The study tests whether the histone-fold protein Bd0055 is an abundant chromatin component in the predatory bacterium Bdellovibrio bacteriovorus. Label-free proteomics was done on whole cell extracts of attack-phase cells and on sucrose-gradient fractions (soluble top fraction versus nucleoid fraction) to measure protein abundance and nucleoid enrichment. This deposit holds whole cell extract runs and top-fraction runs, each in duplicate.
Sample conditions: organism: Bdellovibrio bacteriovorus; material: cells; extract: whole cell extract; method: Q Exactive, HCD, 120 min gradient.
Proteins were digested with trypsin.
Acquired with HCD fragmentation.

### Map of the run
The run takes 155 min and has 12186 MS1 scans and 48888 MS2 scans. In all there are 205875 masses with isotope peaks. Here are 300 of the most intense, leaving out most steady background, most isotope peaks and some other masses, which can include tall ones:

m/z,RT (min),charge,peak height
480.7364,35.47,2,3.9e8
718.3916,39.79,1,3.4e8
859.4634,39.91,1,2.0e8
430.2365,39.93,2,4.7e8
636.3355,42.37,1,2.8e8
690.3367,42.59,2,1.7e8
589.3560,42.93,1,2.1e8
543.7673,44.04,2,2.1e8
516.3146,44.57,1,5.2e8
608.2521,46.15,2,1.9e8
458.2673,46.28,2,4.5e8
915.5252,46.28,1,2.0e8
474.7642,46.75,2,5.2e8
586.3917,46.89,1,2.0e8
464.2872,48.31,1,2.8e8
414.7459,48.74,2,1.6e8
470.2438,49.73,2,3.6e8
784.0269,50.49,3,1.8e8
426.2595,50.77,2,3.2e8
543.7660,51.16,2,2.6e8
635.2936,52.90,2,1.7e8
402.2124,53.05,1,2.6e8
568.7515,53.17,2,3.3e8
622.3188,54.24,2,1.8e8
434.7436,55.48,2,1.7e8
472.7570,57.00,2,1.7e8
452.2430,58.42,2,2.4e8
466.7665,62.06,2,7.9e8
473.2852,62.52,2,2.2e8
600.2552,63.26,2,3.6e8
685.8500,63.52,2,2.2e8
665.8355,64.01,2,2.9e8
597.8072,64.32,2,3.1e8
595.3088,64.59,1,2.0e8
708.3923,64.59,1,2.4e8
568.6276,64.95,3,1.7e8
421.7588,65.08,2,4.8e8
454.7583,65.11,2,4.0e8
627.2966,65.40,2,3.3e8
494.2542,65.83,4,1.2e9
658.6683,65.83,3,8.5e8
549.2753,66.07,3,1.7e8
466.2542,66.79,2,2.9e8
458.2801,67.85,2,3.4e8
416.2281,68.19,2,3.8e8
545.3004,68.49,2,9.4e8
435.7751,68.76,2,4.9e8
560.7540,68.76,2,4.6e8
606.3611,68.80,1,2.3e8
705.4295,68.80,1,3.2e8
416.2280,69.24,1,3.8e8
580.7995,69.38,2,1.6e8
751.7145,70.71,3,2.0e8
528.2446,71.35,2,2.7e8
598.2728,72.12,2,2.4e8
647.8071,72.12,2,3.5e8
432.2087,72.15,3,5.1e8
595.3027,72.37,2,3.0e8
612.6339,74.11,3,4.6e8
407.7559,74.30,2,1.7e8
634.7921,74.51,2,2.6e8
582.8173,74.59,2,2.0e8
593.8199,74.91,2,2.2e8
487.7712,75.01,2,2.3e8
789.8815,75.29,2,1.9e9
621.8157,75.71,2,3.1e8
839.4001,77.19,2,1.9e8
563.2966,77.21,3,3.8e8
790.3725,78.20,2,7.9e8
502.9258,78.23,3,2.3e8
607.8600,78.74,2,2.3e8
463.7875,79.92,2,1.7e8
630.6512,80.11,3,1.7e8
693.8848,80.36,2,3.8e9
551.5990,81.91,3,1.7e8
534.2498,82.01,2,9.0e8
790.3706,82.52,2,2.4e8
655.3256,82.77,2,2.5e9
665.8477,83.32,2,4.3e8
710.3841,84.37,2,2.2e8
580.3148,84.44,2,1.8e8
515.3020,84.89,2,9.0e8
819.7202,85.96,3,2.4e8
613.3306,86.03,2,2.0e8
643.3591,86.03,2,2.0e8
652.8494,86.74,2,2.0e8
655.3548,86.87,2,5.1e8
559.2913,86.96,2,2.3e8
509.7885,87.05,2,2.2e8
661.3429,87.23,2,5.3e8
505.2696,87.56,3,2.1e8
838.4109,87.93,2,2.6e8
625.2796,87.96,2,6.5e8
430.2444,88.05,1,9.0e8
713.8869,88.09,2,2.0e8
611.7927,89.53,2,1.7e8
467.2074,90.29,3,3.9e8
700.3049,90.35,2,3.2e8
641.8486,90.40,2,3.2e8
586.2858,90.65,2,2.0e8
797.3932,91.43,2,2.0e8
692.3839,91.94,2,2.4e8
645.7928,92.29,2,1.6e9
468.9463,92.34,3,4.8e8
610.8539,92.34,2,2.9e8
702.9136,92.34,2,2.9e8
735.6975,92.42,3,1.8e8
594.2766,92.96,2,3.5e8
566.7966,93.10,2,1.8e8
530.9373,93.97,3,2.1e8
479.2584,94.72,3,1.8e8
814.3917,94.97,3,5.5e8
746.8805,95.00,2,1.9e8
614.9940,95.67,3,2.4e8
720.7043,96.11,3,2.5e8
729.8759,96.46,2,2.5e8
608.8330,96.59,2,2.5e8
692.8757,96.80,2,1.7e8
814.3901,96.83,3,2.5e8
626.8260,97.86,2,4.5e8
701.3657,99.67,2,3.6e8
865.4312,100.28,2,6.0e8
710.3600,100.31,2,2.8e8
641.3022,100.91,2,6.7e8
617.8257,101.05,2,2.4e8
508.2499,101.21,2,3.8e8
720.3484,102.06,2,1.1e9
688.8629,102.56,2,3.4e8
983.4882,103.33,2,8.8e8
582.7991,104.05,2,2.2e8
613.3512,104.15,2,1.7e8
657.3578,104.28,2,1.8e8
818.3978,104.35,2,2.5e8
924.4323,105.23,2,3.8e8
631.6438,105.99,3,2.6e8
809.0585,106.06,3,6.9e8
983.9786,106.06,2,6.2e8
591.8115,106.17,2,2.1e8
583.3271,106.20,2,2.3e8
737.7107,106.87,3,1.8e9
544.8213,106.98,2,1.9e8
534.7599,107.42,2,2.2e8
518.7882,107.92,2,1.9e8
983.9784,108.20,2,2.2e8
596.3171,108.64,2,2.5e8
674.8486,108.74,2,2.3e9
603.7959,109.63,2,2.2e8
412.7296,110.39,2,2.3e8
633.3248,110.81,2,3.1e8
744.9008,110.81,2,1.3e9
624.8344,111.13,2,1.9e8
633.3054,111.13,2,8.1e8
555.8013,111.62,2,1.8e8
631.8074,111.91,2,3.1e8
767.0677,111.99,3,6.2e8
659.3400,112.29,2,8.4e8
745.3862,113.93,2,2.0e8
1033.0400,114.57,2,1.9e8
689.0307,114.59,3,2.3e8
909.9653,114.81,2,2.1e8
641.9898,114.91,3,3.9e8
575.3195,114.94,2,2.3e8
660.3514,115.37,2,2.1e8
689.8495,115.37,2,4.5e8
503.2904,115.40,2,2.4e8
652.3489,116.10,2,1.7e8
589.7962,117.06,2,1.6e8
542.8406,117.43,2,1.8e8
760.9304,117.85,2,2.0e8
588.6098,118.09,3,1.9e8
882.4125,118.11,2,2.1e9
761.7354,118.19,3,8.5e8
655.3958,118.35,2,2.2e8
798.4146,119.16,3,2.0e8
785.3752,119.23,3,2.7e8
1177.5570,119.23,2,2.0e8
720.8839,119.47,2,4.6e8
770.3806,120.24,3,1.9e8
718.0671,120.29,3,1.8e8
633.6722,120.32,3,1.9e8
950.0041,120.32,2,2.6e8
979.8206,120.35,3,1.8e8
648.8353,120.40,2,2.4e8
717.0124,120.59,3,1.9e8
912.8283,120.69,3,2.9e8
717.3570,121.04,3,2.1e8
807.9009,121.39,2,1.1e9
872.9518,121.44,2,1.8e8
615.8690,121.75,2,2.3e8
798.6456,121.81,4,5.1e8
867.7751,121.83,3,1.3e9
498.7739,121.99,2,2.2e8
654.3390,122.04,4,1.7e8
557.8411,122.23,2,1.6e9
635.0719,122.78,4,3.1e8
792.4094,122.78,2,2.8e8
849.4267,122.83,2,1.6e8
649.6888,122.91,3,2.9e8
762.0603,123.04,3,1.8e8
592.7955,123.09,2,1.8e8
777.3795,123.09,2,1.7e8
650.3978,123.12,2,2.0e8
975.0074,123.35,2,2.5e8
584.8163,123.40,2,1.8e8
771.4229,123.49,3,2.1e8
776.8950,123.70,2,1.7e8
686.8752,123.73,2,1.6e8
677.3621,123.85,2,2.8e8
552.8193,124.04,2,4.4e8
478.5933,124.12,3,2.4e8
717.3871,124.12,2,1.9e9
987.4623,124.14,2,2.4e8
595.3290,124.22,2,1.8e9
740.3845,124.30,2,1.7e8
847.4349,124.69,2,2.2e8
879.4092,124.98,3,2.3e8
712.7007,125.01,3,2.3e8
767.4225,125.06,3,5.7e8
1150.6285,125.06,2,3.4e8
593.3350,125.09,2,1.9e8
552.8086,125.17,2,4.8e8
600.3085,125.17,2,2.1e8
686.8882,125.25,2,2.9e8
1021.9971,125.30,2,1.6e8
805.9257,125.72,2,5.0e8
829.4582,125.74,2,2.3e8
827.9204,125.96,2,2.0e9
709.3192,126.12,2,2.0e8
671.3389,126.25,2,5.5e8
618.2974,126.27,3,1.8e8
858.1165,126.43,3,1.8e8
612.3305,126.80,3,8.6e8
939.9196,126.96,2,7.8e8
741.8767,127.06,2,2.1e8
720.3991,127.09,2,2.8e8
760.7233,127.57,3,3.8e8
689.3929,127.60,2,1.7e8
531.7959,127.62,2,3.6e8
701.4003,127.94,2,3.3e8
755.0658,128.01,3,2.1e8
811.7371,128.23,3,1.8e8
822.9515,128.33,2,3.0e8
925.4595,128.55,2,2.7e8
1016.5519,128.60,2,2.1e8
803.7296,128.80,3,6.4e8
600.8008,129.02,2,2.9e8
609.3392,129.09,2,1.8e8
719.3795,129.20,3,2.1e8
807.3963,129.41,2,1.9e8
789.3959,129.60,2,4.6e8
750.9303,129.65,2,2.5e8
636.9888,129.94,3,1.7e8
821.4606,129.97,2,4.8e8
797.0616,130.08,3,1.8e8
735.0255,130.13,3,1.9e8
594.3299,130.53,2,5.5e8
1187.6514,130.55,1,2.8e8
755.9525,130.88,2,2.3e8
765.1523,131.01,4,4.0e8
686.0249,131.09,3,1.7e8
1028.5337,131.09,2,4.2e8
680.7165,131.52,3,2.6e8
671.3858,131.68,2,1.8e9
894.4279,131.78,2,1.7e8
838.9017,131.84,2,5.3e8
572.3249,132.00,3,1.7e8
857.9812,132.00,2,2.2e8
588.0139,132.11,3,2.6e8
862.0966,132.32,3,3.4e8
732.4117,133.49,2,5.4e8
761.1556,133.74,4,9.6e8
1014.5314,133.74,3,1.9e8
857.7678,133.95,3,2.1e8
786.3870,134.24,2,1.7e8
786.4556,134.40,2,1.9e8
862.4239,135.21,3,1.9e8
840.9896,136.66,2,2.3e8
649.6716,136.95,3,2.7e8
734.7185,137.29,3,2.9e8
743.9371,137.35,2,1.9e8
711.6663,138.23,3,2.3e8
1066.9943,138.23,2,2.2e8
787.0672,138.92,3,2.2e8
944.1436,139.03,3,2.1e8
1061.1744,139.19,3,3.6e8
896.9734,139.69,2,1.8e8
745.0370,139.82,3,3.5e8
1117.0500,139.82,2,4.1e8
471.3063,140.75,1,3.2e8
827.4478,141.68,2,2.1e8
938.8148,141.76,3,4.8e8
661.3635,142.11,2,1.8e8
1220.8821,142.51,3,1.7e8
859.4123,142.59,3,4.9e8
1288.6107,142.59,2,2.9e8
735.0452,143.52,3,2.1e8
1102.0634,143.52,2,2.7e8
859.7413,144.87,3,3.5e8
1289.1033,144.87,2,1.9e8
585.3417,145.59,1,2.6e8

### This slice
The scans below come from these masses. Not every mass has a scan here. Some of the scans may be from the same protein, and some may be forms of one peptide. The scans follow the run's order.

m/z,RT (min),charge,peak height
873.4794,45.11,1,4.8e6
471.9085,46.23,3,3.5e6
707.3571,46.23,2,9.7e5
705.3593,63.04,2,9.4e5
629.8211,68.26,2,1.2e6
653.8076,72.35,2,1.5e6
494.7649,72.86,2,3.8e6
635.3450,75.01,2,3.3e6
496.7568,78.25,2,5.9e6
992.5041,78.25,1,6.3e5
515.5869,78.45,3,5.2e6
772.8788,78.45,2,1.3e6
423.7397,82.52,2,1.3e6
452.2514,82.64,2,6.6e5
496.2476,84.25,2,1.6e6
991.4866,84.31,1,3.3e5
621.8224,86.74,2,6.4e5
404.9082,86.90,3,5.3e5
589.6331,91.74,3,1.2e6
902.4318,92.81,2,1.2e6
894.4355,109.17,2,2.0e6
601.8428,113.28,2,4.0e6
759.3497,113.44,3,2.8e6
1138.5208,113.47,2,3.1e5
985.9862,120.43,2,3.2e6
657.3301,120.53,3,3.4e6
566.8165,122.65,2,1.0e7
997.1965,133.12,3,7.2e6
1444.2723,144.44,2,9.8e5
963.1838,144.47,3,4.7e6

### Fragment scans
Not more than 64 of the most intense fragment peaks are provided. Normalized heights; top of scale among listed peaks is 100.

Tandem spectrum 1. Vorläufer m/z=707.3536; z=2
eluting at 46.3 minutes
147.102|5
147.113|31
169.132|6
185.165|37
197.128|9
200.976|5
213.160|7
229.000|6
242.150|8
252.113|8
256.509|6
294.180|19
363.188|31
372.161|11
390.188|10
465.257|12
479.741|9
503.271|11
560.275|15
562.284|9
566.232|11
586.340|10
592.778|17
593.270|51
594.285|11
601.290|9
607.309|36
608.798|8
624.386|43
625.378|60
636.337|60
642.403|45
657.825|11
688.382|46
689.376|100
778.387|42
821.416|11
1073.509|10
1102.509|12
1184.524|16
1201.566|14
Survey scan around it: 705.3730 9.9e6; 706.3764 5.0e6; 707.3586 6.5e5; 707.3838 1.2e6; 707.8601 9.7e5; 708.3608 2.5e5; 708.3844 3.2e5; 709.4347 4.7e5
Explained peaks: 147.113 (y1+ +K); 294.180 (y2+ +F); 636.337 (y6+); 821.416 (y8+ +NA); 479.741 (y9++ +H); 1073.509 (y10+ +D); 1201.566 (y11+ +Q); 601.290 (y11++); 657.825 (y12++ +I); 213.160 (b2+ +VI); 778.387 (b7+); 1184.524 (y11-NH3+); 592.778 (y11-NH3++); 185.165 (a2+)
Call: VIQDHNAPGSTFK (fairly confident, 90%)

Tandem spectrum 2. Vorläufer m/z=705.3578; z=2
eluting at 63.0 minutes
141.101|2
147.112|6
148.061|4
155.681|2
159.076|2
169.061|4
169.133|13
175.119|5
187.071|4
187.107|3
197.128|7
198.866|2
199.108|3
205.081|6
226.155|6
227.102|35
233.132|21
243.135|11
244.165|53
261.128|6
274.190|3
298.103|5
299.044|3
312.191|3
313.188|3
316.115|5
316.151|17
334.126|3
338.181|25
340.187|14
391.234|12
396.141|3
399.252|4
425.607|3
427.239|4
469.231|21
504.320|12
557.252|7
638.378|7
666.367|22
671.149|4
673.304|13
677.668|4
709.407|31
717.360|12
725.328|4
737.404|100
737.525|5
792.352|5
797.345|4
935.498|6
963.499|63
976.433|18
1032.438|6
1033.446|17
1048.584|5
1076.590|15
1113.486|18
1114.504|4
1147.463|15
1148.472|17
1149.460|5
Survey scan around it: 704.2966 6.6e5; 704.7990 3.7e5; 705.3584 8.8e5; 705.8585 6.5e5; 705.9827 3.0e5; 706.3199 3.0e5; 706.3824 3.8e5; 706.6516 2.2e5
Explained peaks: 148.061 (y1+ +E); 205.081 (y2+ +G); 334.126 (y3+ +E); 673.304 (y6+ +PEI); 427.239 (b4+); 666.367 (b7+ +PAA); 737.404 (b8+ +A); 963.499 (b10+ +PE); 1076.590 (b11+ +I); 187.071 (y2-H2O+); 316.115 (y3-H2O+); 709.407 (a8+); 935.498 (a10+); 1048.584 (a11+); 340.187 (internal PEI); 469.231 (internal PEIE)
Call: RAQAPAAAPEIEGE (confident, 99%)

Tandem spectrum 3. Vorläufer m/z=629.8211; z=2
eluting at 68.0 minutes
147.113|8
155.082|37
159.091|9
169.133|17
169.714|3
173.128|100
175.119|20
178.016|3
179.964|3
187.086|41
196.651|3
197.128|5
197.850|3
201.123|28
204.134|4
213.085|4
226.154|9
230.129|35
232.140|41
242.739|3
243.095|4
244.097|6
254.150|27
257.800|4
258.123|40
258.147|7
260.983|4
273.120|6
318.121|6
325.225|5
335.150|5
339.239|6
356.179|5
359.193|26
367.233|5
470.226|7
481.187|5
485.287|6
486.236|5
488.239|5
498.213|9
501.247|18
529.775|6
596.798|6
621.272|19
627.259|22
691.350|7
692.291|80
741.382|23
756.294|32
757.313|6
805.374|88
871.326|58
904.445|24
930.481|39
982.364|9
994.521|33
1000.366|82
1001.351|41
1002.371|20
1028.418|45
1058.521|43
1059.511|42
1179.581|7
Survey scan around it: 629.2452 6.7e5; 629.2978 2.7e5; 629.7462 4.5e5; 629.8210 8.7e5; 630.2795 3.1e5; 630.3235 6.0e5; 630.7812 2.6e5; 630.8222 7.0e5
Explained peaks: 147.113 (y1+ +K); 359.193 (y3+ +PD); 488.239 (y4+ +E); 692.291 (y6+ +GM(+15.99)); 805.374 (y7+ +L); 904.445 (y8+ +V); 501.247 (y9++ +P); 1058.521 (y10+ +G); 201.123 (b2+ +TV); 258.147 (b3+ +G); 470.226 (y4-H2O+); 741.382 (y7-CH4SO+); 994.521 (y10-CH4SO+); 173.128 (a2+); 254.150 (internal VGP); 367.233 (internal GPVL)
Call: TVGPVLGM(+15.99)EPDK (confident, 99%)
Another precursor seems to contribute: AWEDEEYC(+57.02)R [z=2] - 175.119 (y1+); 258.123 (b2+); 335.150 (y2+); 498.213 (y3+); 627.259 (y4+); 756.294 (y5+); 871.326 (y6+); 1000.366 (y7+)

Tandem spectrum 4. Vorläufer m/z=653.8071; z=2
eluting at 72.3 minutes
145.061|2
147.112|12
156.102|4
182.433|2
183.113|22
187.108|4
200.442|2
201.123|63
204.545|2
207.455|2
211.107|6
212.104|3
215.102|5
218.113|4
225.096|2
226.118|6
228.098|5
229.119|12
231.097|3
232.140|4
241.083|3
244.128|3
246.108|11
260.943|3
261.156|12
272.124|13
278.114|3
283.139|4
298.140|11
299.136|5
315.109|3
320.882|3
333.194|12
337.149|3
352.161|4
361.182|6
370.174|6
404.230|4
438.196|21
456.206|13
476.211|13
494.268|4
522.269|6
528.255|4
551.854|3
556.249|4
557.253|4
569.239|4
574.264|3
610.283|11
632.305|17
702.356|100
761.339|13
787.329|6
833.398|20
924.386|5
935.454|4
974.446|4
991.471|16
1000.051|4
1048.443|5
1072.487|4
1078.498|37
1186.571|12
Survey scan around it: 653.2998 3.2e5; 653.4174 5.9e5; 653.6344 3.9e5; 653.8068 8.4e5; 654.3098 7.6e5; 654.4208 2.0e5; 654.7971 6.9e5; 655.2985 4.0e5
Explained peaks: 147.112 (y1+ +K); 333.194 (y2+ +W); 404.230 (y3+ +A); 702.356 (y6+ +PNS); 833.398 (y7+ +M); 991.471 (y9+ +GT); 1078.498 (y10+ +S); 229.119 (b2+ +EV); 974.446 (y9-NH3+); 211.107 (b2-H2O+); 298.140 (b3-H2O+); 456.206 (b5-H2O+); 201.123 (a2+); 145.061 (internal SG); 187.108 (internal VS); 212.104 (internal PN); 226.118 (internal VSG-H2O); 228.098 (internal SGT-H2O); 244.128 (internal VSG); 246.108 (internal SGT); 299.136 (internal PNS); 370.174 (internal PNSA); 556.249 (internal PNSAW)
Call: EVSGTMPNSAWK (confident, 99%)
Another precursor seems to contribute: EEYNVHPQSIEGVDEGR [z=3] - 232.140 (y2+); 361.182 (y3+); 476.211 (y4+); 761.339 (y7+); 1186.571 (y11+)

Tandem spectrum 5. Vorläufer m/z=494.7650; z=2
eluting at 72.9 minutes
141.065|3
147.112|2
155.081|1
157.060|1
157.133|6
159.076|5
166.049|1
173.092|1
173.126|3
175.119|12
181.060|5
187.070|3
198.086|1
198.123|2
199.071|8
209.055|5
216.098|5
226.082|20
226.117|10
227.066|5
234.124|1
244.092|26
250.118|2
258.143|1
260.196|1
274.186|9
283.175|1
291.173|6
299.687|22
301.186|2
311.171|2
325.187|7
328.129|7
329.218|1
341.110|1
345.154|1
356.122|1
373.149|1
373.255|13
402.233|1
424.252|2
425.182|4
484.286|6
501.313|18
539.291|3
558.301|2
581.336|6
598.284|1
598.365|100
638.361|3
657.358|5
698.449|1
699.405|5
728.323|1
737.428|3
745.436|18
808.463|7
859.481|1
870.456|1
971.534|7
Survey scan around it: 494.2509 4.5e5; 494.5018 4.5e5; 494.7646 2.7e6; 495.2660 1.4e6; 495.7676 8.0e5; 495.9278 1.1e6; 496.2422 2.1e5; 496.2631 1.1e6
Explained peaks: 175.119 (y1+ +R); 274.186 (y2+ +V); 373.255 (y3+ +V); 501.313 (y4+ +Q); 598.365 (y5+ +P); 299.687 (y5++); 745.436 (y6+ +F); 859.481 (y7+ +N); 244.092 (b2+ +EN); 484.286 (y4-NH3+); 581.336 (y5-NH3+); 291.173 (y5-NH3++); 226.082 (b2-H2O+); 227.066 (b2-NH3+); 373.149 (b3-H2O+); 216.098 (a2+); 198.123 (internal PQ-CO); 226.117 (internal PQ); 325.187 (internal PQV); 424.252 (internal PQVV)
Call: ENFPQVVR (confident, 99%)

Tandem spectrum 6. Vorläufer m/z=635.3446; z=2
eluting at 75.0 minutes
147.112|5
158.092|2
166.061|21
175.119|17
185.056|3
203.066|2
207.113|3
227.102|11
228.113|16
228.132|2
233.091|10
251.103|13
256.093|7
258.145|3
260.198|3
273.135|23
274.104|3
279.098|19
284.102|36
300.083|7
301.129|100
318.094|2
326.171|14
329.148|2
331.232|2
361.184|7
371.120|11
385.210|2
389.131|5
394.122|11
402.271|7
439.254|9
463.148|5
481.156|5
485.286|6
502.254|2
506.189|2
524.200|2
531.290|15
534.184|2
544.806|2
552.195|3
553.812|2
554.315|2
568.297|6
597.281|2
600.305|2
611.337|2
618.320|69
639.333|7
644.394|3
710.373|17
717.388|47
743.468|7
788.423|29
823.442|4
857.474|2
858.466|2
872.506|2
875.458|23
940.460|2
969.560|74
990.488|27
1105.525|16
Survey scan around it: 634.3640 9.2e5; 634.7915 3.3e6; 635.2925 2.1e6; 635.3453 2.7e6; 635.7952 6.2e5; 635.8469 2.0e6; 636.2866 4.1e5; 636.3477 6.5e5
Explained peaks: 147.112 (y1+ +K); 260.198 (y2+ +L); 331.232 (y3+ +A); 402.271 (y4+ +A); 644.394 (y6+ +IE); 743.468 (y7+ +V); 872.506 (y8+ +E); 969.560 (y9+ +P); 485.286 (y9++); 553.812 (y10++ +H); 301.129 (b2+ +YH); 544.806 (y10-H2O++); 361.184 (b6-H2O++); 273.135 (a2+); 326.171 (internal PEV); 385.210 (internal IEAA); 439.254 (internal PEVI); 568.297 (internal PEVIE); 639.333 (internal PEVIEA); 554.315 (y10++ iso1)
Call: YHPEVIEAALK (confident, 99%)
Another precursor seems to contribute: YDDSAVSGIADR [z=2] - 175.119 (y1+); 279.098 (b2+); 394.122 (b3+); 481.156 (b4+); 531.290 (y5+); 552.195 (b5+); 618.320 (y6+); 717.388 (y7+); 788.423 (y8+); 875.458 (y9+); 990.488 (y10+)

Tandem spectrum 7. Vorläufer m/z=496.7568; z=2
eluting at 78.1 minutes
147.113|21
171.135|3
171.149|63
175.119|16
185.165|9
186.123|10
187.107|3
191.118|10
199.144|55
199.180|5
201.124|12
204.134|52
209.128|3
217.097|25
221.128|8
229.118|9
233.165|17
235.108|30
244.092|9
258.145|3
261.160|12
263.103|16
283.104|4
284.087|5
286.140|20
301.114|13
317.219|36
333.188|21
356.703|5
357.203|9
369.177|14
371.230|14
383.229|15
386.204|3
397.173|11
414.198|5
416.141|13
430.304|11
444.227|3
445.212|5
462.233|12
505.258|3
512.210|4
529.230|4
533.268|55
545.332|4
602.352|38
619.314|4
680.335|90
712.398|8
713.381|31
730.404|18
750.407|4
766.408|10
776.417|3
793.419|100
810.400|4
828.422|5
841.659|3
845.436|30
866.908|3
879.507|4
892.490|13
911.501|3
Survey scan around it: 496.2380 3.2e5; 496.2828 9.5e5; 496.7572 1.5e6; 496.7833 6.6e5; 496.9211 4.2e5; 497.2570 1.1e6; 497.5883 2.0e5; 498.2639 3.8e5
Explained peaks: 147.113 (y1+ +K); 204.134 (y2+ +G); 317.219 (y3+ +I); 430.304 (y4+ +I); 545.332 (y5+ +D); 602.352 (y6+ +G); 730.404 (y7+ +Q); 845.436 (y8+ +D); 263.103 (b2+ +FD); 186.123 (y2-H2O+); 187.107 (y2-NH3+); 712.398 (y7-H2O+); 713.381 (y7-NH3+); 356.703 (y7-H2O++); 235.108 (a2+); 286.140 (internal GDI); 301.114 (internal DQG); 414.198 (internal QGDI); 416.141 (internal DQGD)
Call: FDQGDIIGK (confident, 99%)

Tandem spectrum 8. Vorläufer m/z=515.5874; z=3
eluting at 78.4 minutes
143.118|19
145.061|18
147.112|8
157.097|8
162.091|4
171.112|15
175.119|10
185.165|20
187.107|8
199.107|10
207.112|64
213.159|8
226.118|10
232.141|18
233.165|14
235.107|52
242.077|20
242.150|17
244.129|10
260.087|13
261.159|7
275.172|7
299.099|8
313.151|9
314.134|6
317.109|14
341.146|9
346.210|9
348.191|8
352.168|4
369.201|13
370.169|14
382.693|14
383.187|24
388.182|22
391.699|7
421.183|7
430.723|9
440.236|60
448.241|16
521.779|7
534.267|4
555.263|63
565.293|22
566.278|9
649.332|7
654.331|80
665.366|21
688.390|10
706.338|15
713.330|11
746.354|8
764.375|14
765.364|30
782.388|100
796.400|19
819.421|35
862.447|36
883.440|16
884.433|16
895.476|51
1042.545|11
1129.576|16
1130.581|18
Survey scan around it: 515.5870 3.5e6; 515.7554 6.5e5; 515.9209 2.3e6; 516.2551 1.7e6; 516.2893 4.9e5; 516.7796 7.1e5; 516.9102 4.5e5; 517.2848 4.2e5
Explained peaks: 175.119 (y1+ +R); 232.141 (y2+ +G); 369.201 (y3+ +H); 440.236 (y4+ +A); 555.263 (y5+ +D); 654.331 (y6+ +V); 782.388 (y7+ +Q); 391.699 (y7++); 895.476 (y8+ +I); 448.241 (y8++); 1042.545 (y9+ +F); 521.779 (y9++); 1129.576 (y10+ +S); 565.293 (y10++); 145.061 (b2+ +GS); 260.087 (b3+ +D); 317.109 (b4+ +G); 352.168 (y3-NH3+); 764.375 (y7-H2O+); 765.364 (y7-NH3+); 382.693 (y7-H2O++); 383.187 (y7-NH3++); 242.077 (b3-H2O+); 299.099 (b4-H2O+); 157.097 (internal GV); 187.107 (internal VS); 207.112 (internal SF-CO); 226.118 (internal GVS-H2O); 233.165 (internal FI-CO); 235.107 (internal SF); 242.150 (internal IQ); 244.129 (internal GVS); 261.159 (internal FI); 348.191 (internal SFI); 1130.581 (y10+ iso1)
Call: GSDGVSFIQVDAHGR (confident, 99%)

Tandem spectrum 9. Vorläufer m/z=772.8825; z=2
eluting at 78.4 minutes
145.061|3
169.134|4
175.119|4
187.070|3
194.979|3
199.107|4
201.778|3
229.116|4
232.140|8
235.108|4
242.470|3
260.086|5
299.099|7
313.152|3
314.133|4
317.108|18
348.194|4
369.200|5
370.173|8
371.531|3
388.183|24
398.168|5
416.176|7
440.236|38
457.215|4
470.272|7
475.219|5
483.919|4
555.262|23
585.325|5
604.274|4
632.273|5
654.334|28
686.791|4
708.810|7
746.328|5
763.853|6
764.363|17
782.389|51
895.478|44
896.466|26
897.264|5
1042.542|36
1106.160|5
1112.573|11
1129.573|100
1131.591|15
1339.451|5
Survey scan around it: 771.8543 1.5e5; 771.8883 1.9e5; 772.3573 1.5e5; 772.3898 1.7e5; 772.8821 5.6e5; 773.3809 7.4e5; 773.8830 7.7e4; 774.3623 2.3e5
The same neutral mass as scan 8, at another charge and at about the same time. Recurring here: scan 8's y3+, y4+, y5+, y6+, y7+, y8+, y9+ and y10+.
Explained peaks: 175.119 (y1+ +R); 232.140 (y2+ +G); 369.200 (y3+ +H); 440.236 (y4+ +A); 555.262 (y5+ +D); 654.334 (y6+ +V); 782.389 (y7+ +Q); 895.478 (y8+ +I); 1042.542 (y9+ +F); 1129.573 (y10+ +S); 145.061 (b2+ +GS); 260.086 (b3+ +D); 317.108 (b4+ +G); 416.176 (b5+ +V); 299.099 (b4-H2O+); 398.168 (b5-H2O+); 388.183 (a5+); 764.363 (precursor-NH3++); 187.070 (internal DA); 235.108 (internal SF); 348.194 (internal SFI)
Call: GSDGVSFIQVDAHGR (fairly confident, 90%)

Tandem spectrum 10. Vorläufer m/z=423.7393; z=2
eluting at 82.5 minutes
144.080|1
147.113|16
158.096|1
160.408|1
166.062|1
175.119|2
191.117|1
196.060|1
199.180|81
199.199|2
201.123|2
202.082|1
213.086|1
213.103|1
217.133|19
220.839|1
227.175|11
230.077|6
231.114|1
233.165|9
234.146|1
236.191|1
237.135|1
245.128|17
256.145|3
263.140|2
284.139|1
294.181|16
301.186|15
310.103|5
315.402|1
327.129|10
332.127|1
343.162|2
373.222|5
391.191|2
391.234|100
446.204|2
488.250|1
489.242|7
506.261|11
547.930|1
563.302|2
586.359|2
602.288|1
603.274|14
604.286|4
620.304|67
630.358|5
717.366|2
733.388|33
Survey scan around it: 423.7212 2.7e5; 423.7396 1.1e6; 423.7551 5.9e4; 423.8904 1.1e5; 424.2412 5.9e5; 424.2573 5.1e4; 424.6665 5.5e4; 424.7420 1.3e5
Explained peaks: 147.113 (y1+ +K); 294.181 (y2+ +F); 391.234 (y3+ +P); 506.261 (y4+ +D); 620.304 (y5+ +N); 733.388 (y6+ +I); 227.175 (b2+ +LI); 373.222 (y3-H2O+); 488.250 (y4-H2O+); 602.288 (y5-H2O+); 603.274 (y5-NH3+); 199.180 (a2+); 202.082 (internal ND-CO); 213.086 (internal DP); 217.133 (internal PF-CO); 230.077 (internal ND); 245.128 (internal PF); 327.129 (internal NDP); 343.162 (internal IND)
Call: LINDPFK (confident, 99%)

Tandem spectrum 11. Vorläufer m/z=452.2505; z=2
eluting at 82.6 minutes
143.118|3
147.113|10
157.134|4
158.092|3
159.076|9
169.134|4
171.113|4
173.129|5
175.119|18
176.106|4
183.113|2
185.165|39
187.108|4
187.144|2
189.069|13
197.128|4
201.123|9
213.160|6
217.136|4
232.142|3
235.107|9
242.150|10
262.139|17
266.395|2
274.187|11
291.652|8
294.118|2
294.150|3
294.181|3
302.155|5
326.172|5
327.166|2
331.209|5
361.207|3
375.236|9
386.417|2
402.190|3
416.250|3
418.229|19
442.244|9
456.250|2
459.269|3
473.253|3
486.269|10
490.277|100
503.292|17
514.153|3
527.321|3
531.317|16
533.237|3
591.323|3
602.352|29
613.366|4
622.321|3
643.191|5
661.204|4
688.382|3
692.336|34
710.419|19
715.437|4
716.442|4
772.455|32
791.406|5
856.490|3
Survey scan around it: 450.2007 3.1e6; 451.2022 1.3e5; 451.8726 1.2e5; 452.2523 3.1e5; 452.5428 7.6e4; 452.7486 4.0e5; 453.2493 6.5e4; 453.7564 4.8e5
Explained peaks: 147.113 (y1+ +K); 262.139 (y2+ +D); 361.207 (y3+ +V); 418.229 (y4+ +G); 531.317 (y5+ +L); 602.352 (y6+ +A); 715.437 (y7+ +I); 772.455 (y8+ +G); 189.069 (b2+ +MG); 302.155 (b3+ +I); 486.269 (b5+ +AL); 242.150 (internal GIA)
Call: MGIALGVDK (confident, 99%)

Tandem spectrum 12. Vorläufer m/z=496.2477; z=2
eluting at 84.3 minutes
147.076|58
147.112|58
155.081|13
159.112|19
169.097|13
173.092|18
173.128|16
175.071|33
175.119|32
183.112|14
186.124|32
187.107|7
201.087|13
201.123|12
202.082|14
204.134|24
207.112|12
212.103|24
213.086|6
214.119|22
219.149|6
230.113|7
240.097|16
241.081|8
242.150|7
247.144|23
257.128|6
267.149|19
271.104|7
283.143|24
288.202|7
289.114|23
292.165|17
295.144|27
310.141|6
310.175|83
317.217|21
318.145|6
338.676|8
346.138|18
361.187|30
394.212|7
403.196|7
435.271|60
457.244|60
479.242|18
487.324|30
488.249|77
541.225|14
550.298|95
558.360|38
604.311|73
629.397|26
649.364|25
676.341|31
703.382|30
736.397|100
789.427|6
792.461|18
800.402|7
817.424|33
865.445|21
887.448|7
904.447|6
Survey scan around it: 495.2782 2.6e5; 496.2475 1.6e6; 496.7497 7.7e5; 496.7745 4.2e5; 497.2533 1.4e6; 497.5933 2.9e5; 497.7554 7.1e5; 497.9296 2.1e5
Explained peaks: 147.112 (y1+ +K); 310.175 (y2+ +Y); 457.244 (y3+ +F); 604.311 (y4+ +F); 703.382 (y5+ +V); 817.424 (y6+ +N); 904.447 (y7+ +S); 175.071 (b2+ +SS); 289.114 (b3+ +N); 292.165 (y2-H2O+); 800.402 (y6-NH3+); 271.104 (b3-H2O+); 147.076 (a2+); 361.187 (internal NVF); 394.212 (internal VFF)
Call: SSNVFFYK (confident, 99%)
Another precursor seems to contribute: EAYAAGLLGK [z=2] - 201.087 (b2+); 204.134 (y2+); 317.217 (y3+); 487.324 (y5+); 558.360 (y6+); 629.397 (y7+); 792.461 (y8+)

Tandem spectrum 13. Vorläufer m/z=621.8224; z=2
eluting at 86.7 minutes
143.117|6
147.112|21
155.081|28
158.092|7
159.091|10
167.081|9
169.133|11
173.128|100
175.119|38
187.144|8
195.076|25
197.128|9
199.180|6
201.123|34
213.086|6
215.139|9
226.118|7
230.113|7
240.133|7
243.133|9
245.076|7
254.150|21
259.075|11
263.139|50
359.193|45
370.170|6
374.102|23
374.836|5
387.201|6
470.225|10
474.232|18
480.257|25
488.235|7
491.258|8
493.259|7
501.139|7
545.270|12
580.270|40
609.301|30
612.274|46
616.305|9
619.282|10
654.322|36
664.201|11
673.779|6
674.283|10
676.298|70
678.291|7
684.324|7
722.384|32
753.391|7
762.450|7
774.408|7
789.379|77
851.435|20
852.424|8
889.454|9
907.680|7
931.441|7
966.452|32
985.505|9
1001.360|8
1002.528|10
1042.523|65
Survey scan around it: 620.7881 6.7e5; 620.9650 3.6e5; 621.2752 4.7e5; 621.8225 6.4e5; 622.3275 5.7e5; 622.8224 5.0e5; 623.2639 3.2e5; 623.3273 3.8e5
Compared with scan 3, the neutral mass is about 16.00 Da lighter. The peaks in common include that scan's b2+, y1+, y3+ and y4+. Shifted by that mass, divided by the ion's charge: scan 3's y6+ to 676.298, y7+ to 789.379, y9++ to 493.259, y10+ to 1042.523.
Explained peaks: 147.112 (y1+ +K); 359.193 (y3+ +PD); 488.235 (y4+ +E); 619.282 (y5+ +M); 676.298 (y6+ +G); 789.379 (y7+ +L); 985.505 (y9+ +PV); 493.259 (y9++); 1042.523 (y10+ +G); 201.123 (b2+ +TV); 470.225 (y4-H2O+); 240.133 (b3-H2O+); 173.128 (a2+); 254.150 (internal VGP)
Call: TVGPVLGMEPDK (confident, 99%)

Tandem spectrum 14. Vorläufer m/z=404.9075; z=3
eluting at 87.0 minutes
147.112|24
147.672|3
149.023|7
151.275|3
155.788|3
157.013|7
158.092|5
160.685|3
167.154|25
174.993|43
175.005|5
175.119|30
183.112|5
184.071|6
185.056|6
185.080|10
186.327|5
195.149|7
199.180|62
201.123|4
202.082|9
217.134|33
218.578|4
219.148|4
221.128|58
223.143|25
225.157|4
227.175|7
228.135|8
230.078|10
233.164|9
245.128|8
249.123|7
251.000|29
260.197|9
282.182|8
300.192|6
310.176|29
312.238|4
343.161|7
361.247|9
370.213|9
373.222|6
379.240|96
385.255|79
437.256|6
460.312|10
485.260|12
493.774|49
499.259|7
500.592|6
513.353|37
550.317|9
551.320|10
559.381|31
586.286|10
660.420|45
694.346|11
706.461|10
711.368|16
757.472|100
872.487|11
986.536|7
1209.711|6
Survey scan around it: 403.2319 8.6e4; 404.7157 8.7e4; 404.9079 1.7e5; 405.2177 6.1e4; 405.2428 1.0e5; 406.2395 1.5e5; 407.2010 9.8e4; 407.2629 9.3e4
Compared with scan 10, this peptide measures about 366.24 Da heavier. Shared peaks include that scan's b2+. Moved by the same mass: that scan's y1+ to 513.353 (y4+ here), y2+ to 660.420 (y5+ here), y3+ to 757.472 (y6+ here), y5+ to 986.536 (y8+ here).
Explained peaks: 175.119 (y1+ +R); 385.255 (y3+ +PL); 513.353 (y4+ +K); 660.420 (y5+ +F); 757.472 (y6+ +P); 379.240 (y6++); 986.536 (y8+ +ND); 493.774 (y8++); 550.317 (y9++ +I); 227.175 (b2+ +LI); 158.092 (y1-NH3+); 485.260 (y8-NH3++); 199.180 (a2+); 202.082 (internal ND-CO); 217.134 (internal PF-CO); 228.135 (internal IN); 230.078 (internal ND); 245.128 (internal PF); 343.161 (internal IND); 373.222 (internal PFK)
Call: LINDPFKPLR (confident, 99%)

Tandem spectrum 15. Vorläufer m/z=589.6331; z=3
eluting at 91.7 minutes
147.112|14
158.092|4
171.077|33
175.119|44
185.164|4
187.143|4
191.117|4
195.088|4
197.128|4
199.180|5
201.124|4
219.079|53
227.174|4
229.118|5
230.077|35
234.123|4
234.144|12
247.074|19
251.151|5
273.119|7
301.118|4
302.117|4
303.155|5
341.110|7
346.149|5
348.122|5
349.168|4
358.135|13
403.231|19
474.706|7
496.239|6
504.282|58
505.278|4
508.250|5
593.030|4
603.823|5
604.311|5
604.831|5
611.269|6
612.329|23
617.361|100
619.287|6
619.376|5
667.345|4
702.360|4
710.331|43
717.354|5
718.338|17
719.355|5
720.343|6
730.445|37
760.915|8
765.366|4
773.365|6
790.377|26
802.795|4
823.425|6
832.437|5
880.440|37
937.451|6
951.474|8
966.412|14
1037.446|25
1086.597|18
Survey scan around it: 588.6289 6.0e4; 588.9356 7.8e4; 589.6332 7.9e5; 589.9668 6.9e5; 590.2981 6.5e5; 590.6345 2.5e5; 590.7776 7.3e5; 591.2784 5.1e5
Explained peaks: 175.119 (y1+ +R); 403.231 (y3+ +ID); 504.282 (y4+ +T); 617.361 (y5+ +L); 730.445 (y6+ +I); 1086.597 (y10+); 612.329 (y11++ +H); 760.915 (y14++ +TPV); 247.074 (b2+ +DM); 348.122 (b3+ +T); 966.412 (b9+); 1037.446 (b10+ +A); 158.092 (y1-NH3+); 273.119 (y2-NH3+); 603.823 (y11-NH3++); 474.706 (b9-H2O++); 219.079 (a2+); 195.088 (internal HG); 197.128 (internal PV); 199.180 (internal IL-CO); 201.124 (internal ID-CO); 227.174 (internal IL); 229.118 (internal ID)
Call: DMTPVHGNNAILTIDR (confident, 99%)

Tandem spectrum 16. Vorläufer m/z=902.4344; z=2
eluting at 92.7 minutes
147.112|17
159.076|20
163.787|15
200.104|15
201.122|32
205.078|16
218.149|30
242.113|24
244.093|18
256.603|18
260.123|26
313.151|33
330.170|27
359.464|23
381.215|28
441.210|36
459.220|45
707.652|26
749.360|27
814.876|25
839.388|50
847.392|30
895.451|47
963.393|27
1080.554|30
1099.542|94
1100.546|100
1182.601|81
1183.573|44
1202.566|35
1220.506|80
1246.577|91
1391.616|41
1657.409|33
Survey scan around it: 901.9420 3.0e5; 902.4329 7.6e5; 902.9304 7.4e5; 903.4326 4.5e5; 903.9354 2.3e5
Explained peaks: 147.112 (y1+ +K); 218.149 (y2+ +A); 381.215 (y3+ +Y); 895.451 (y8+); 1099.542 (y10+ +GF); 1246.577 (y11+ +M(+15.99)); 159.076 (b2+ +TG); 260.123 (b3+ +T); 459.220 (b5+ +AQ); 201.122 (y2-NH3+); 814.876 (y15-NH3++); 242.113 (b3-H2O+); 313.151 (b4-H2O+); 441.210 (b5-H2O+); 200.104 (internal AQ); 244.093 (internal DQ); 1100.546 (y10+ iso1)
Call: TGTAQVM(+15.99)GFSADQIYAK (confident, 99%)

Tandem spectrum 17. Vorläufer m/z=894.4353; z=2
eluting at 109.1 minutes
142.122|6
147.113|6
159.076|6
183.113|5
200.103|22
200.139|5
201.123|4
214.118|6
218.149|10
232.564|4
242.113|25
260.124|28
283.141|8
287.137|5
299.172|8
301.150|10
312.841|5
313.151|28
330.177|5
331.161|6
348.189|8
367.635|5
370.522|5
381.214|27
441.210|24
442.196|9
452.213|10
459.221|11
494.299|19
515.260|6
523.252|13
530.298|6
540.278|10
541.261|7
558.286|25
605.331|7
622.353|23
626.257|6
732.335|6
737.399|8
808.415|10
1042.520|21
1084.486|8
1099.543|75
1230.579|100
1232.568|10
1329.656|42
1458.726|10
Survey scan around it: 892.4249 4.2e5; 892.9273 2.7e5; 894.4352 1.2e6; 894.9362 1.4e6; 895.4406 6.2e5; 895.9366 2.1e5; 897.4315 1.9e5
Against scan 16, the neutral mass is about 16.00 Da lighter. Recurring here: that scan's b2+, b3+, b5+, y1+, y2+, y3+ and y10+. Shifted by that mass: scan 16's y11+ to 1230.579.
Explained peaks: 147.113 (y1+ +K); 218.149 (y2+ +A); 381.214 (y3+ +Y); 494.299 (y4+ +I); 622.353 (y5+ +Q); 808.415 (y7+ +AD); 1042.520 (y9+ +FS); 1099.543 (y10+ +G); 1230.579 (y11+ +M); 1329.656 (y12+ +V); 159.076 (b2+ +TG); 260.124 (b3+ +T); 331.161 (b4+ +A); 459.221 (b5+ +Q); 558.286 (b6+ +V); 200.139 (y2-H2O+); 201.123 (y2-NH3+); 605.331 (y5-NH3+); 242.113 (b3-H2O+); 313.151 (b4-H2O+); 441.210 (b5-H2O+); 442.196 (b5-NH3+); 540.278 (b6-H2O+); 541.261 (b6-NH3+); 200.103 (internal AQ); 283.141 (internal TAQ-H2O); 299.172 (internal AQV); 301.150 (internal TAQ); 348.189 (internal IYA)
Call: TGTAQVMGFSADQIYAK (confident, 99%)

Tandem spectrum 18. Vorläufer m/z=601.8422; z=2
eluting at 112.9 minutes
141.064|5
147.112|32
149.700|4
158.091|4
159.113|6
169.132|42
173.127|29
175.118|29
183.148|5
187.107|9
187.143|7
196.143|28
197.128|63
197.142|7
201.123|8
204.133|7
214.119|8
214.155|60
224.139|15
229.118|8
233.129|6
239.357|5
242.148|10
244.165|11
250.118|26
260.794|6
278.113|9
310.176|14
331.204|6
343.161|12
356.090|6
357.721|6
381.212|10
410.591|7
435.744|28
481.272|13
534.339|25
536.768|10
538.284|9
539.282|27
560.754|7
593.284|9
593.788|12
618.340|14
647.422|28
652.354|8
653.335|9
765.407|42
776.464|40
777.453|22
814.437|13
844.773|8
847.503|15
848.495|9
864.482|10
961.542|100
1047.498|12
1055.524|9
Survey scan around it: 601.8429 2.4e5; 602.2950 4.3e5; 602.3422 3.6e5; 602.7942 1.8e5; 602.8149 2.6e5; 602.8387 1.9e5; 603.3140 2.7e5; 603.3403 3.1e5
Explained peaks: 147.112 (y1+ +K); 310.176 (y2+ +Y); 538.284 (y4+ +DL); 765.407 (y6+ +LN); 864.482 (y7+ +V); 961.542 (y8+ +P); 481.272 (y8++); 242.148 (b2+ +QL); 224.139 (b2-H2O+); 214.155 (a2+); 343.161 (internal LND); 539.282 (internal PVLND)
Call: QLPVLNDLYK (confident, 99%)

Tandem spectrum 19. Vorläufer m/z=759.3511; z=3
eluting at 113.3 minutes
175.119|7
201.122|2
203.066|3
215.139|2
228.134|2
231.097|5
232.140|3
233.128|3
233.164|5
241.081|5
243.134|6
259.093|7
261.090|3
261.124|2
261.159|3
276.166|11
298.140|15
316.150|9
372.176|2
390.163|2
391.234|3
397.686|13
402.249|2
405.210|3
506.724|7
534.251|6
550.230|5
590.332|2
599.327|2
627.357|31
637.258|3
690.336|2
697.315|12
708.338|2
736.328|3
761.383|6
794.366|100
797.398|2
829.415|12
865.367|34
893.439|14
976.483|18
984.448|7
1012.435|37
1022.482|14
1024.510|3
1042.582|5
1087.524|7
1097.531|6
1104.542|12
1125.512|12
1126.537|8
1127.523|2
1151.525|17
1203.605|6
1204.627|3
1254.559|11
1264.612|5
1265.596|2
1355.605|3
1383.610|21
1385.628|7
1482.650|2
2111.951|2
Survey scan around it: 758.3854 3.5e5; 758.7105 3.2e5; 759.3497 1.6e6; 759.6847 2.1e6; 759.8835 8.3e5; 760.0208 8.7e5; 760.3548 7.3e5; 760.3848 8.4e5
Explained peaks: 175.119 (y1+ +R); 276.166 (y2+ +T); 405.210 (y3+ +E); 534.251 (y4+ +E); 697.315 (y5+ +Y); 794.366 (y6+ +P); 397.686 (y6++); 893.439 (y7+ +V); 1022.482 (y8+ +E); 1151.525 (y9+ +E); 1264.612 (y10+ +I); 550.230 (b4+); 637.258 (b5+ +S); 736.328 (b6+ +V); 865.367 (b7+ +E); 1012.435 (b8+ +F); 506.724 (b8++); 1125.512 (b9+ +I); 1254.559 (b10+ +E); 1383.610 (b11+ +E); 1482.650 (b12+ +V); 984.448 (a8+); 1097.531 (a9+); 1355.605 (a11+); 215.139 (internal IE-CO); 231.097 (internal ET); 233.128 (internal PY-CO); 233.164 (internal FI-CO); 241.081 (internal EE-H2O); 243.134 (internal IE); 259.093 (internal EE); 261.124 (internal PY); 261.159 (internal FI); 372.176 (internal IEE); 390.163 (internal PYE)
Call: YRDDSVEFIEEVPYEETR (confident, 99%)
Another precursor seems to contribute: DSIVQFSDPQGLGR [z=2] - 203.066 (b2+); 232.140 (y2+); 316.150 (b3+); 402.249 (y4+); 627.357 (y6+); 829.415 (y8+); 976.483 (y9+); 1104.542 (y10+); 1203.605 (y11+)

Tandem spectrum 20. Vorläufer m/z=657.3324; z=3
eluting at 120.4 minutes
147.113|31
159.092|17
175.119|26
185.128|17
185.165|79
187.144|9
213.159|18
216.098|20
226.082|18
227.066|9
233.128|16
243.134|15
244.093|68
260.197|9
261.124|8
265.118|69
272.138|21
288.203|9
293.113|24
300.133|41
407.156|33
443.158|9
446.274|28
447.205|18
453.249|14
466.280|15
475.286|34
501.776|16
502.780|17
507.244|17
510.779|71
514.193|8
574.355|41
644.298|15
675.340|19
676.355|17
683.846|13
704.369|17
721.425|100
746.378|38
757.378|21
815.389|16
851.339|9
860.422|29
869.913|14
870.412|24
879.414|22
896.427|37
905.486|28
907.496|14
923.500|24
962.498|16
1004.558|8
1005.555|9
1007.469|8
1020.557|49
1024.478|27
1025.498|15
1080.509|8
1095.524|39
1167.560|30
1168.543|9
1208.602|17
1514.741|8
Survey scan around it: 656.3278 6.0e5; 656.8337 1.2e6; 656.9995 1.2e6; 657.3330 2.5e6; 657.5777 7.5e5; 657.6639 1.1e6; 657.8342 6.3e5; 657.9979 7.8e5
Explained peaks: 175.119 (y1+ +R); 288.203 (y2+ +I); 446.274 (y4+ +SA); 675.340 (y6+ +ND); 746.378 (y7+ +A); 860.422 (y8+ +N); 1080.509 (y10+ +GY); 244.093 (b2+ +DQ); 407.156 (b3+ +Y); 226.082 (b2-H2O+); 227.066 (b2-NH3+); 216.098 (a2+); 300.133 (internal NAN)
Call: DQYILAVSGYNANDSAIR (fairly confident, 90%)

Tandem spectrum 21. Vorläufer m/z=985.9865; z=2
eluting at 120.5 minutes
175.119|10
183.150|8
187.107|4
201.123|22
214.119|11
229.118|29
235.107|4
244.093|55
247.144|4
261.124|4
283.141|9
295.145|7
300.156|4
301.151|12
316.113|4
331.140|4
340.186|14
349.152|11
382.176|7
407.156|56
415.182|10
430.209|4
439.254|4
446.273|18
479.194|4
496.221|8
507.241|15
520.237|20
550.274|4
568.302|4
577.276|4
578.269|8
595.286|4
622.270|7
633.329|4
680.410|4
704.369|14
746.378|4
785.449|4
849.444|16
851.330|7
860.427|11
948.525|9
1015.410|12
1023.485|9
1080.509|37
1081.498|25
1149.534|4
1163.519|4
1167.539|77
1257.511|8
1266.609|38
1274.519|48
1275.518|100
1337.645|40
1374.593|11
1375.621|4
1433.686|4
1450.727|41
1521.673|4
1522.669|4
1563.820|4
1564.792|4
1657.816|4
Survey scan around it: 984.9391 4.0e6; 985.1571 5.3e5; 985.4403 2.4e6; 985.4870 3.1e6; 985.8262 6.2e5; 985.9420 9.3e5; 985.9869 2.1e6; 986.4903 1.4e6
Explained peaks: 175.119 (y1+ +R); 446.273 (y4+ +SAI); 746.378 (y7+ +AND); 860.427 (y8+ +N); 1023.485 (y9+ +Y); 1080.509 (y10+ +G); 1167.539 (y11+ +S); 1266.609 (y12+ +V); 1337.645 (y13+ +A); 1450.727 (y14+ +L); 1563.820 (y15+ +I); 244.093 (b2+ +DQ); 407.156 (b3+ +Y); 520.237 (b4+ +I); 633.329 (b5+ +L); 704.369 (b6+ +A); 1149.534 (y11-H2O+); 187.107 (internal VS); 349.152 (internal YNA)
Call: DQYILAVSGYNANDSAIR selected as M+1 (confident, 99%)

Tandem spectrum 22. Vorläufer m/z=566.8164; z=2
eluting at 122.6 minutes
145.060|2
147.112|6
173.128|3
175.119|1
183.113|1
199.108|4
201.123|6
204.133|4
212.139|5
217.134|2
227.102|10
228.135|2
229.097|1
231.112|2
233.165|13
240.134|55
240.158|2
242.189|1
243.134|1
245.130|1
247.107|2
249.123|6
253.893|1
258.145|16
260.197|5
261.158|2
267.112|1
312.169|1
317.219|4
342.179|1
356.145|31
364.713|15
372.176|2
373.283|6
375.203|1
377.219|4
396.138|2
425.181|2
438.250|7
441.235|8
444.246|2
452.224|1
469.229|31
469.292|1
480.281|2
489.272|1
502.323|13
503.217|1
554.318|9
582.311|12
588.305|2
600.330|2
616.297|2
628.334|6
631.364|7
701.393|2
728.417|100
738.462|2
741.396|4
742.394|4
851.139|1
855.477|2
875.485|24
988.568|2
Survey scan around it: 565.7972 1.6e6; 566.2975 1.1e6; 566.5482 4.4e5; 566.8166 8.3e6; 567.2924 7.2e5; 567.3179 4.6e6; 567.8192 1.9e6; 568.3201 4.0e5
Explained peaks: 147.112 (y1+ +K); 260.197 (y2+ +L); 373.283 (y3+ +L); 502.323 (y4+ +E); 631.364 (y5+ +E); 728.417 (y6+ +P); 364.713 (y6++); 875.485 (y7+ +F); 438.250 (y7++); 988.568 (y8+ +L); 145.060 (b2+ +GS); 258.145 (b3+ +L); 240.134 (b3-H2O+); 173.128 (internal SL-CO); 183.113 (internal SL-H2O); 199.108 (internal PE-CO); 201.123 (internal SL); 217.134 (internal FP-CO); 227.102 (internal PE); 233.165 (internal LF-CO); 243.134 (internal EL); 245.130 (internal FP); 261.158 (internal LF); 356.145 (internal PEE); 372.176 (internal EEL); 469.229 (internal PEEL); 582.311 (internal PEELL)
Call: GSLFPEELLK (confident, 99%)

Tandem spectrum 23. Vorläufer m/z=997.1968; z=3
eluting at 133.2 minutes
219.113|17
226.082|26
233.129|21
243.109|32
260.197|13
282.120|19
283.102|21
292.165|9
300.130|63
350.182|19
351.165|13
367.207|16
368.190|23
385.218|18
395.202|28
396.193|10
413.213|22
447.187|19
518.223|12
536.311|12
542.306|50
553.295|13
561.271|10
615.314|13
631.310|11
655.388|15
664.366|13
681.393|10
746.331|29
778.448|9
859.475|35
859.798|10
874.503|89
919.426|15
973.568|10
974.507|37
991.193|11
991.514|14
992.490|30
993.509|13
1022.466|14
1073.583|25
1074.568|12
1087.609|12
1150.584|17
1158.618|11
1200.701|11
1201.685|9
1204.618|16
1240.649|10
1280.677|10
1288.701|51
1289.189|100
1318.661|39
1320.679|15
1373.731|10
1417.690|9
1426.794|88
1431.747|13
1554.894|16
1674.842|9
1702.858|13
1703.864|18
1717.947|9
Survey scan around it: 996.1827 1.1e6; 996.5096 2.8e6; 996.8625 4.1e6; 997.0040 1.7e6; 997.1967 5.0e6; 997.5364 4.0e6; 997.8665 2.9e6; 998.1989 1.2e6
Explained peaks: 260.197 (y2+ +LK); 536.311 (y4+ +FE); 664.366 (y6+ +GA); 874.503 (y8+ +PL); 973.568 (y9+ +V); 1087.609 (y10+ +N); 1200.701 (y11+ +I); 1426.794 (y13+ +PE); 1554.894 (y14+ +K); 1717.947 (y15+ +Y); 859.475 (y15++); 1158.618 (y21++); 1288.701 (y23++ +PY); 1373.731 (y25++ +GL); 243.109 (b2+ +QN); 300.130 (b3+ +G); 413.213 (b4+ +L); 226.082 (b2-NH3+); 282.120 (b3-H2O+); 283.102 (b3-NH3+); 395.202 (b4-H2O+); 396.193 (b4-NH3+); 385.218 (a4+); 991.193 (precursor-NH3+++); 219.113 (internal AF); 292.165 (internal YK); 447.187 (internal PYGE); 518.223 (internal PYGEA); 553.295 (internal PEINV); 615.314 (internal PLGAFE); 631.310 (internal PYGEAL)
Call: QNGLPYGEALDLYKPEINVPLGAFELK selected as M+1 (confident, 99%)

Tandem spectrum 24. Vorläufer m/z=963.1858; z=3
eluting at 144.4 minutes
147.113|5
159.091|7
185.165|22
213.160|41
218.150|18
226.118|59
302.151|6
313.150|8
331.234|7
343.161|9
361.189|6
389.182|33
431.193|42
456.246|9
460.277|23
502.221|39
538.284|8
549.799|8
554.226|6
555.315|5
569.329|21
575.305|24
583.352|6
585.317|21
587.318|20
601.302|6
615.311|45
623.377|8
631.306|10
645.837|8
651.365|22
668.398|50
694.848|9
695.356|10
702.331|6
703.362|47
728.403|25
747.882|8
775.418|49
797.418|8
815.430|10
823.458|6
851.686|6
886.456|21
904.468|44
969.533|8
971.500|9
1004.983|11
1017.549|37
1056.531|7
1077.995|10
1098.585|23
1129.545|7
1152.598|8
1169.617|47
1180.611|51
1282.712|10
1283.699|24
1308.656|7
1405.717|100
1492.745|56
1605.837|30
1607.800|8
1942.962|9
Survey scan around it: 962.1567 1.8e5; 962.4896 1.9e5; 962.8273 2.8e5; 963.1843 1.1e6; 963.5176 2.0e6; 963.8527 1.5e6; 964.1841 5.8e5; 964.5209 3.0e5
Explained peaks: 147.113 (y1+ +K); 218.150 (y2+ +A); 331.234 (y3+ +L); 460.277 (y4+ +E); 575.305 (y5+ +D); 775.418 (y7+ +SL); 904.468 (y8+ +E); 1017.549 (y9+ +I); 1180.611 (y10+ +Y); 1308.656 (y11+ +Q); 1405.717 (y12+ +P); 703.362 (y12++); 1492.745 (y13+ +S); 1605.837 (y14+ +L); 213.160 (b2+ +VL); 555.315 (b5+ +VEN); 668.398 (b6+ +L); 969.533 (b9+ +PGF); 1098.585 (b10+ +E); 1169.617 (b11+ +A); 1282.712 (b12+ +I); 886.456 (y8-H2O+); 645.837 (y11-H2O++); 694.848 (y12-NH3++); 538.284 (b5-NH3+); 651.365 (b6-NH3+); 1152.598 (b11-NH3+); 185.165 (a2+); 226.118 (internal PQ); 302.151 (internal PGF); 313.150 (internal SPQ); 343.161 (internal VEN); 389.182 (internal PQY); 431.193 (internal PGFE); 456.246 (internal LVEN); 615.311 (internal PGFEAI); 631.306 (internal PQYIE); 695.356 (y12-NH3++ iso1)
Call: VLVENLPGFEAILSPQYIESLDELAK (confident, 99%)

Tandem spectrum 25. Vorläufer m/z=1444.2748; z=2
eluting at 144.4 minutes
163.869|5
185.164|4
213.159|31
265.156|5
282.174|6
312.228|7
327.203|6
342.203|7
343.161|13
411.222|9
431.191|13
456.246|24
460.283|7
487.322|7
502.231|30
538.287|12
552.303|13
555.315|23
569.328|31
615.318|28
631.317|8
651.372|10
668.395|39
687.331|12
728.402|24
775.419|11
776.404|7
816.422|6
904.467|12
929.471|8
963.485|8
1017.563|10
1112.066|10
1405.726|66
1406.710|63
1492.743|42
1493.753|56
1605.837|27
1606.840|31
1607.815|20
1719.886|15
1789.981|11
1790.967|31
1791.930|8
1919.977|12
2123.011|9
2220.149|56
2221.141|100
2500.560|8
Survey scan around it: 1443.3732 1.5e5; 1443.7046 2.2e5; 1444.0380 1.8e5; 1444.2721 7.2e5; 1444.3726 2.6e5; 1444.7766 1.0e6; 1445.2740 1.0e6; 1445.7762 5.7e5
The same neutral mass as scan 24, in a different charge state and at about the same time. The peaks in common include scan 24's b6+, y4+, y7+, y8+, y9+, y12+, y13+ and y14+.
Explained peaks: 460.283 (y4+); 775.419 (y7+ +SLD); 904.467 (y8+ +E); 1017.563 (y9+ +I); 1405.726 (y12+ +PQY); 1492.743 (y13+ +S); 1605.837 (y14+ +L); 1789.981 (y16+ +AI); 2220.149 (y20+); 213.159 (b2+ +VL); 312.228 (b3+ +V); 555.315 (b5+ +EN); 668.395 (b6+ +L); 538.287 (b5-NH3+); 651.372 (b6-NH3+); 185.164 (a2+); 342.203 (internal LVE); 343.161 (internal VEN); 431.191 (internal PGFE); 456.246 (internal LVEN); 502.231 (internal PGFEA); 615.318 (internal PGFEAI); 1493.753 (y13+ iso1); 1606.840 (y14+ iso1); 2221.141 (y20+ iso1)
Call: VLVENLPGFEAILSPQYIESLDELAK (fairly confident, 90%)

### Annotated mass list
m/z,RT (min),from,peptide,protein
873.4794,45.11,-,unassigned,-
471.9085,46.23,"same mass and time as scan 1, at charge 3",VIQDHNAPGSTFK,Penicillin-binding protein (Q6MKD9)
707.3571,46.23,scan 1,VIQDHNAPGSTFK,Penicillin-binding protein (Q6MKD9)
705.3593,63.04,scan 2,RAQAPAAAPEIEGE,Penicillin-binding protein (Q6MKD9)
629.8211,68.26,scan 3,TVGPVLGM(+15.99)EPDK,Penicillin-binding protein (Q6MKD9)
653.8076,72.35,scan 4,EVSGTMPNSAWK,Penicillin-binding protein (Q6MKD9)
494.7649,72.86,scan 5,ENFPQVVR,Penicillin-binding protein (Q6MKD9)
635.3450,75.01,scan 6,YHPEVIEAALK,Penicillin-binding protein (Q6MKD9)
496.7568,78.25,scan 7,FDQGDIIGK,Penicillin-binding protein (Q6MKD9)
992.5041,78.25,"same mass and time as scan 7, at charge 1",FDQGDIIGK,Penicillin-binding protein (Q6MKD9)
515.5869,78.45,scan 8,GSDGVSFIQVDAHGR,Penicillin-binding protein (Q6MKD9)
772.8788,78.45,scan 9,GSDGVSFIQVDAHGR,Penicillin-binding protein (Q6MKD9)
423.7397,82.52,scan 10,LINDPFK,Penicillin-binding protein (Q6MKD9)
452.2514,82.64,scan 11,MGIALGVDK,Penicillin-binding protein (Q6MKD9)
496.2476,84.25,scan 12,SSNVFFYK,Penicillin-binding protein (Q6MKD9)
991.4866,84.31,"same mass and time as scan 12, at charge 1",SSNVFFYK,Penicillin-binding protein (Q6MKD9)
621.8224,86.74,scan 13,TVGPVLGMEPDK,Penicillin-binding protein (Q6MKD9)
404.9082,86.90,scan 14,LINDPFKPLR,Penicillin-binding protein (Q6MKD9)
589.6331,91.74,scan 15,DMTPVHGNNAILTIDR,Penicillin-binding protein (Q6MKD9)
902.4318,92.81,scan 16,TGTAQVM(+15.99)GFSADQIYAK,Penicillin-binding protein (Q6MKD9)
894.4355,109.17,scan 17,TGTAQVMGFSADQIYAK,Penicillin-binding protein (Q6MKD9)
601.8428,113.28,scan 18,QLPVLNDLYK,Penicillin-binding protein (Q6MKD9)
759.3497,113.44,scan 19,YRDDSVEFIEEVPYEETR,Soluble lytic murein transglycosylase (Q6MNH0)
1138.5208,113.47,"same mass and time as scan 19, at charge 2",YRDDSVEFIEEVPYEETR,Soluble lytic murein transglycosylase (Q6MNH0)
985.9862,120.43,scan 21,DQYILAVSGYNANDSAIR selected as M+1,Soluble lytic murein transglycosylase (Q6MNH0)
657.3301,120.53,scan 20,DQYILAVSGYNANDSAIR,Soluble lytic murein transglycosylase (Q6MNH0)
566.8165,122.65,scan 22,GSLFPEELLK,Soluble lytic murein transglycosylase (Q6MNH0)
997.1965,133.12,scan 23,QNGLPYGEALDLYKPEINVPLGAFELK selected as M+1,Soluble lytic murein transglycosylase (Q6MNH0)
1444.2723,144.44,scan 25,VLVENLPGFEAILSPQYIESLDELAK,Penicillin-binding protein (Q6MKD9)
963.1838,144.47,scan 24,VLVENLPGFEAILSPQYIESLDELAK,Penicillin-binding protein (Q6MKD9)

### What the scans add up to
- Scans 1, 2, 3, 4, 5, 6, 7, 8, 9, 10, 11, 12, 13, 14, 15, 16, 17, 18, 24 and 25: 16 peptides of Penicillin-binding protein (Bd2460, Q6MKD9). These scans cover residues 75-112, 184-193, 198-206, 219-233, 249-264, 318-327, 330-342, 394-410, 431-442, 504-511, 560-576, 632-642 and 648-661 of its 661 residues.
- Scans 19, 20, 21, 22 and 23: 4 peptides of Soluble lytic murein transglycosylase (Bd1285, Q6MNH0). These scans cover residues 638-664, 672-689, 696-713 and 735-744 of its 747 residues.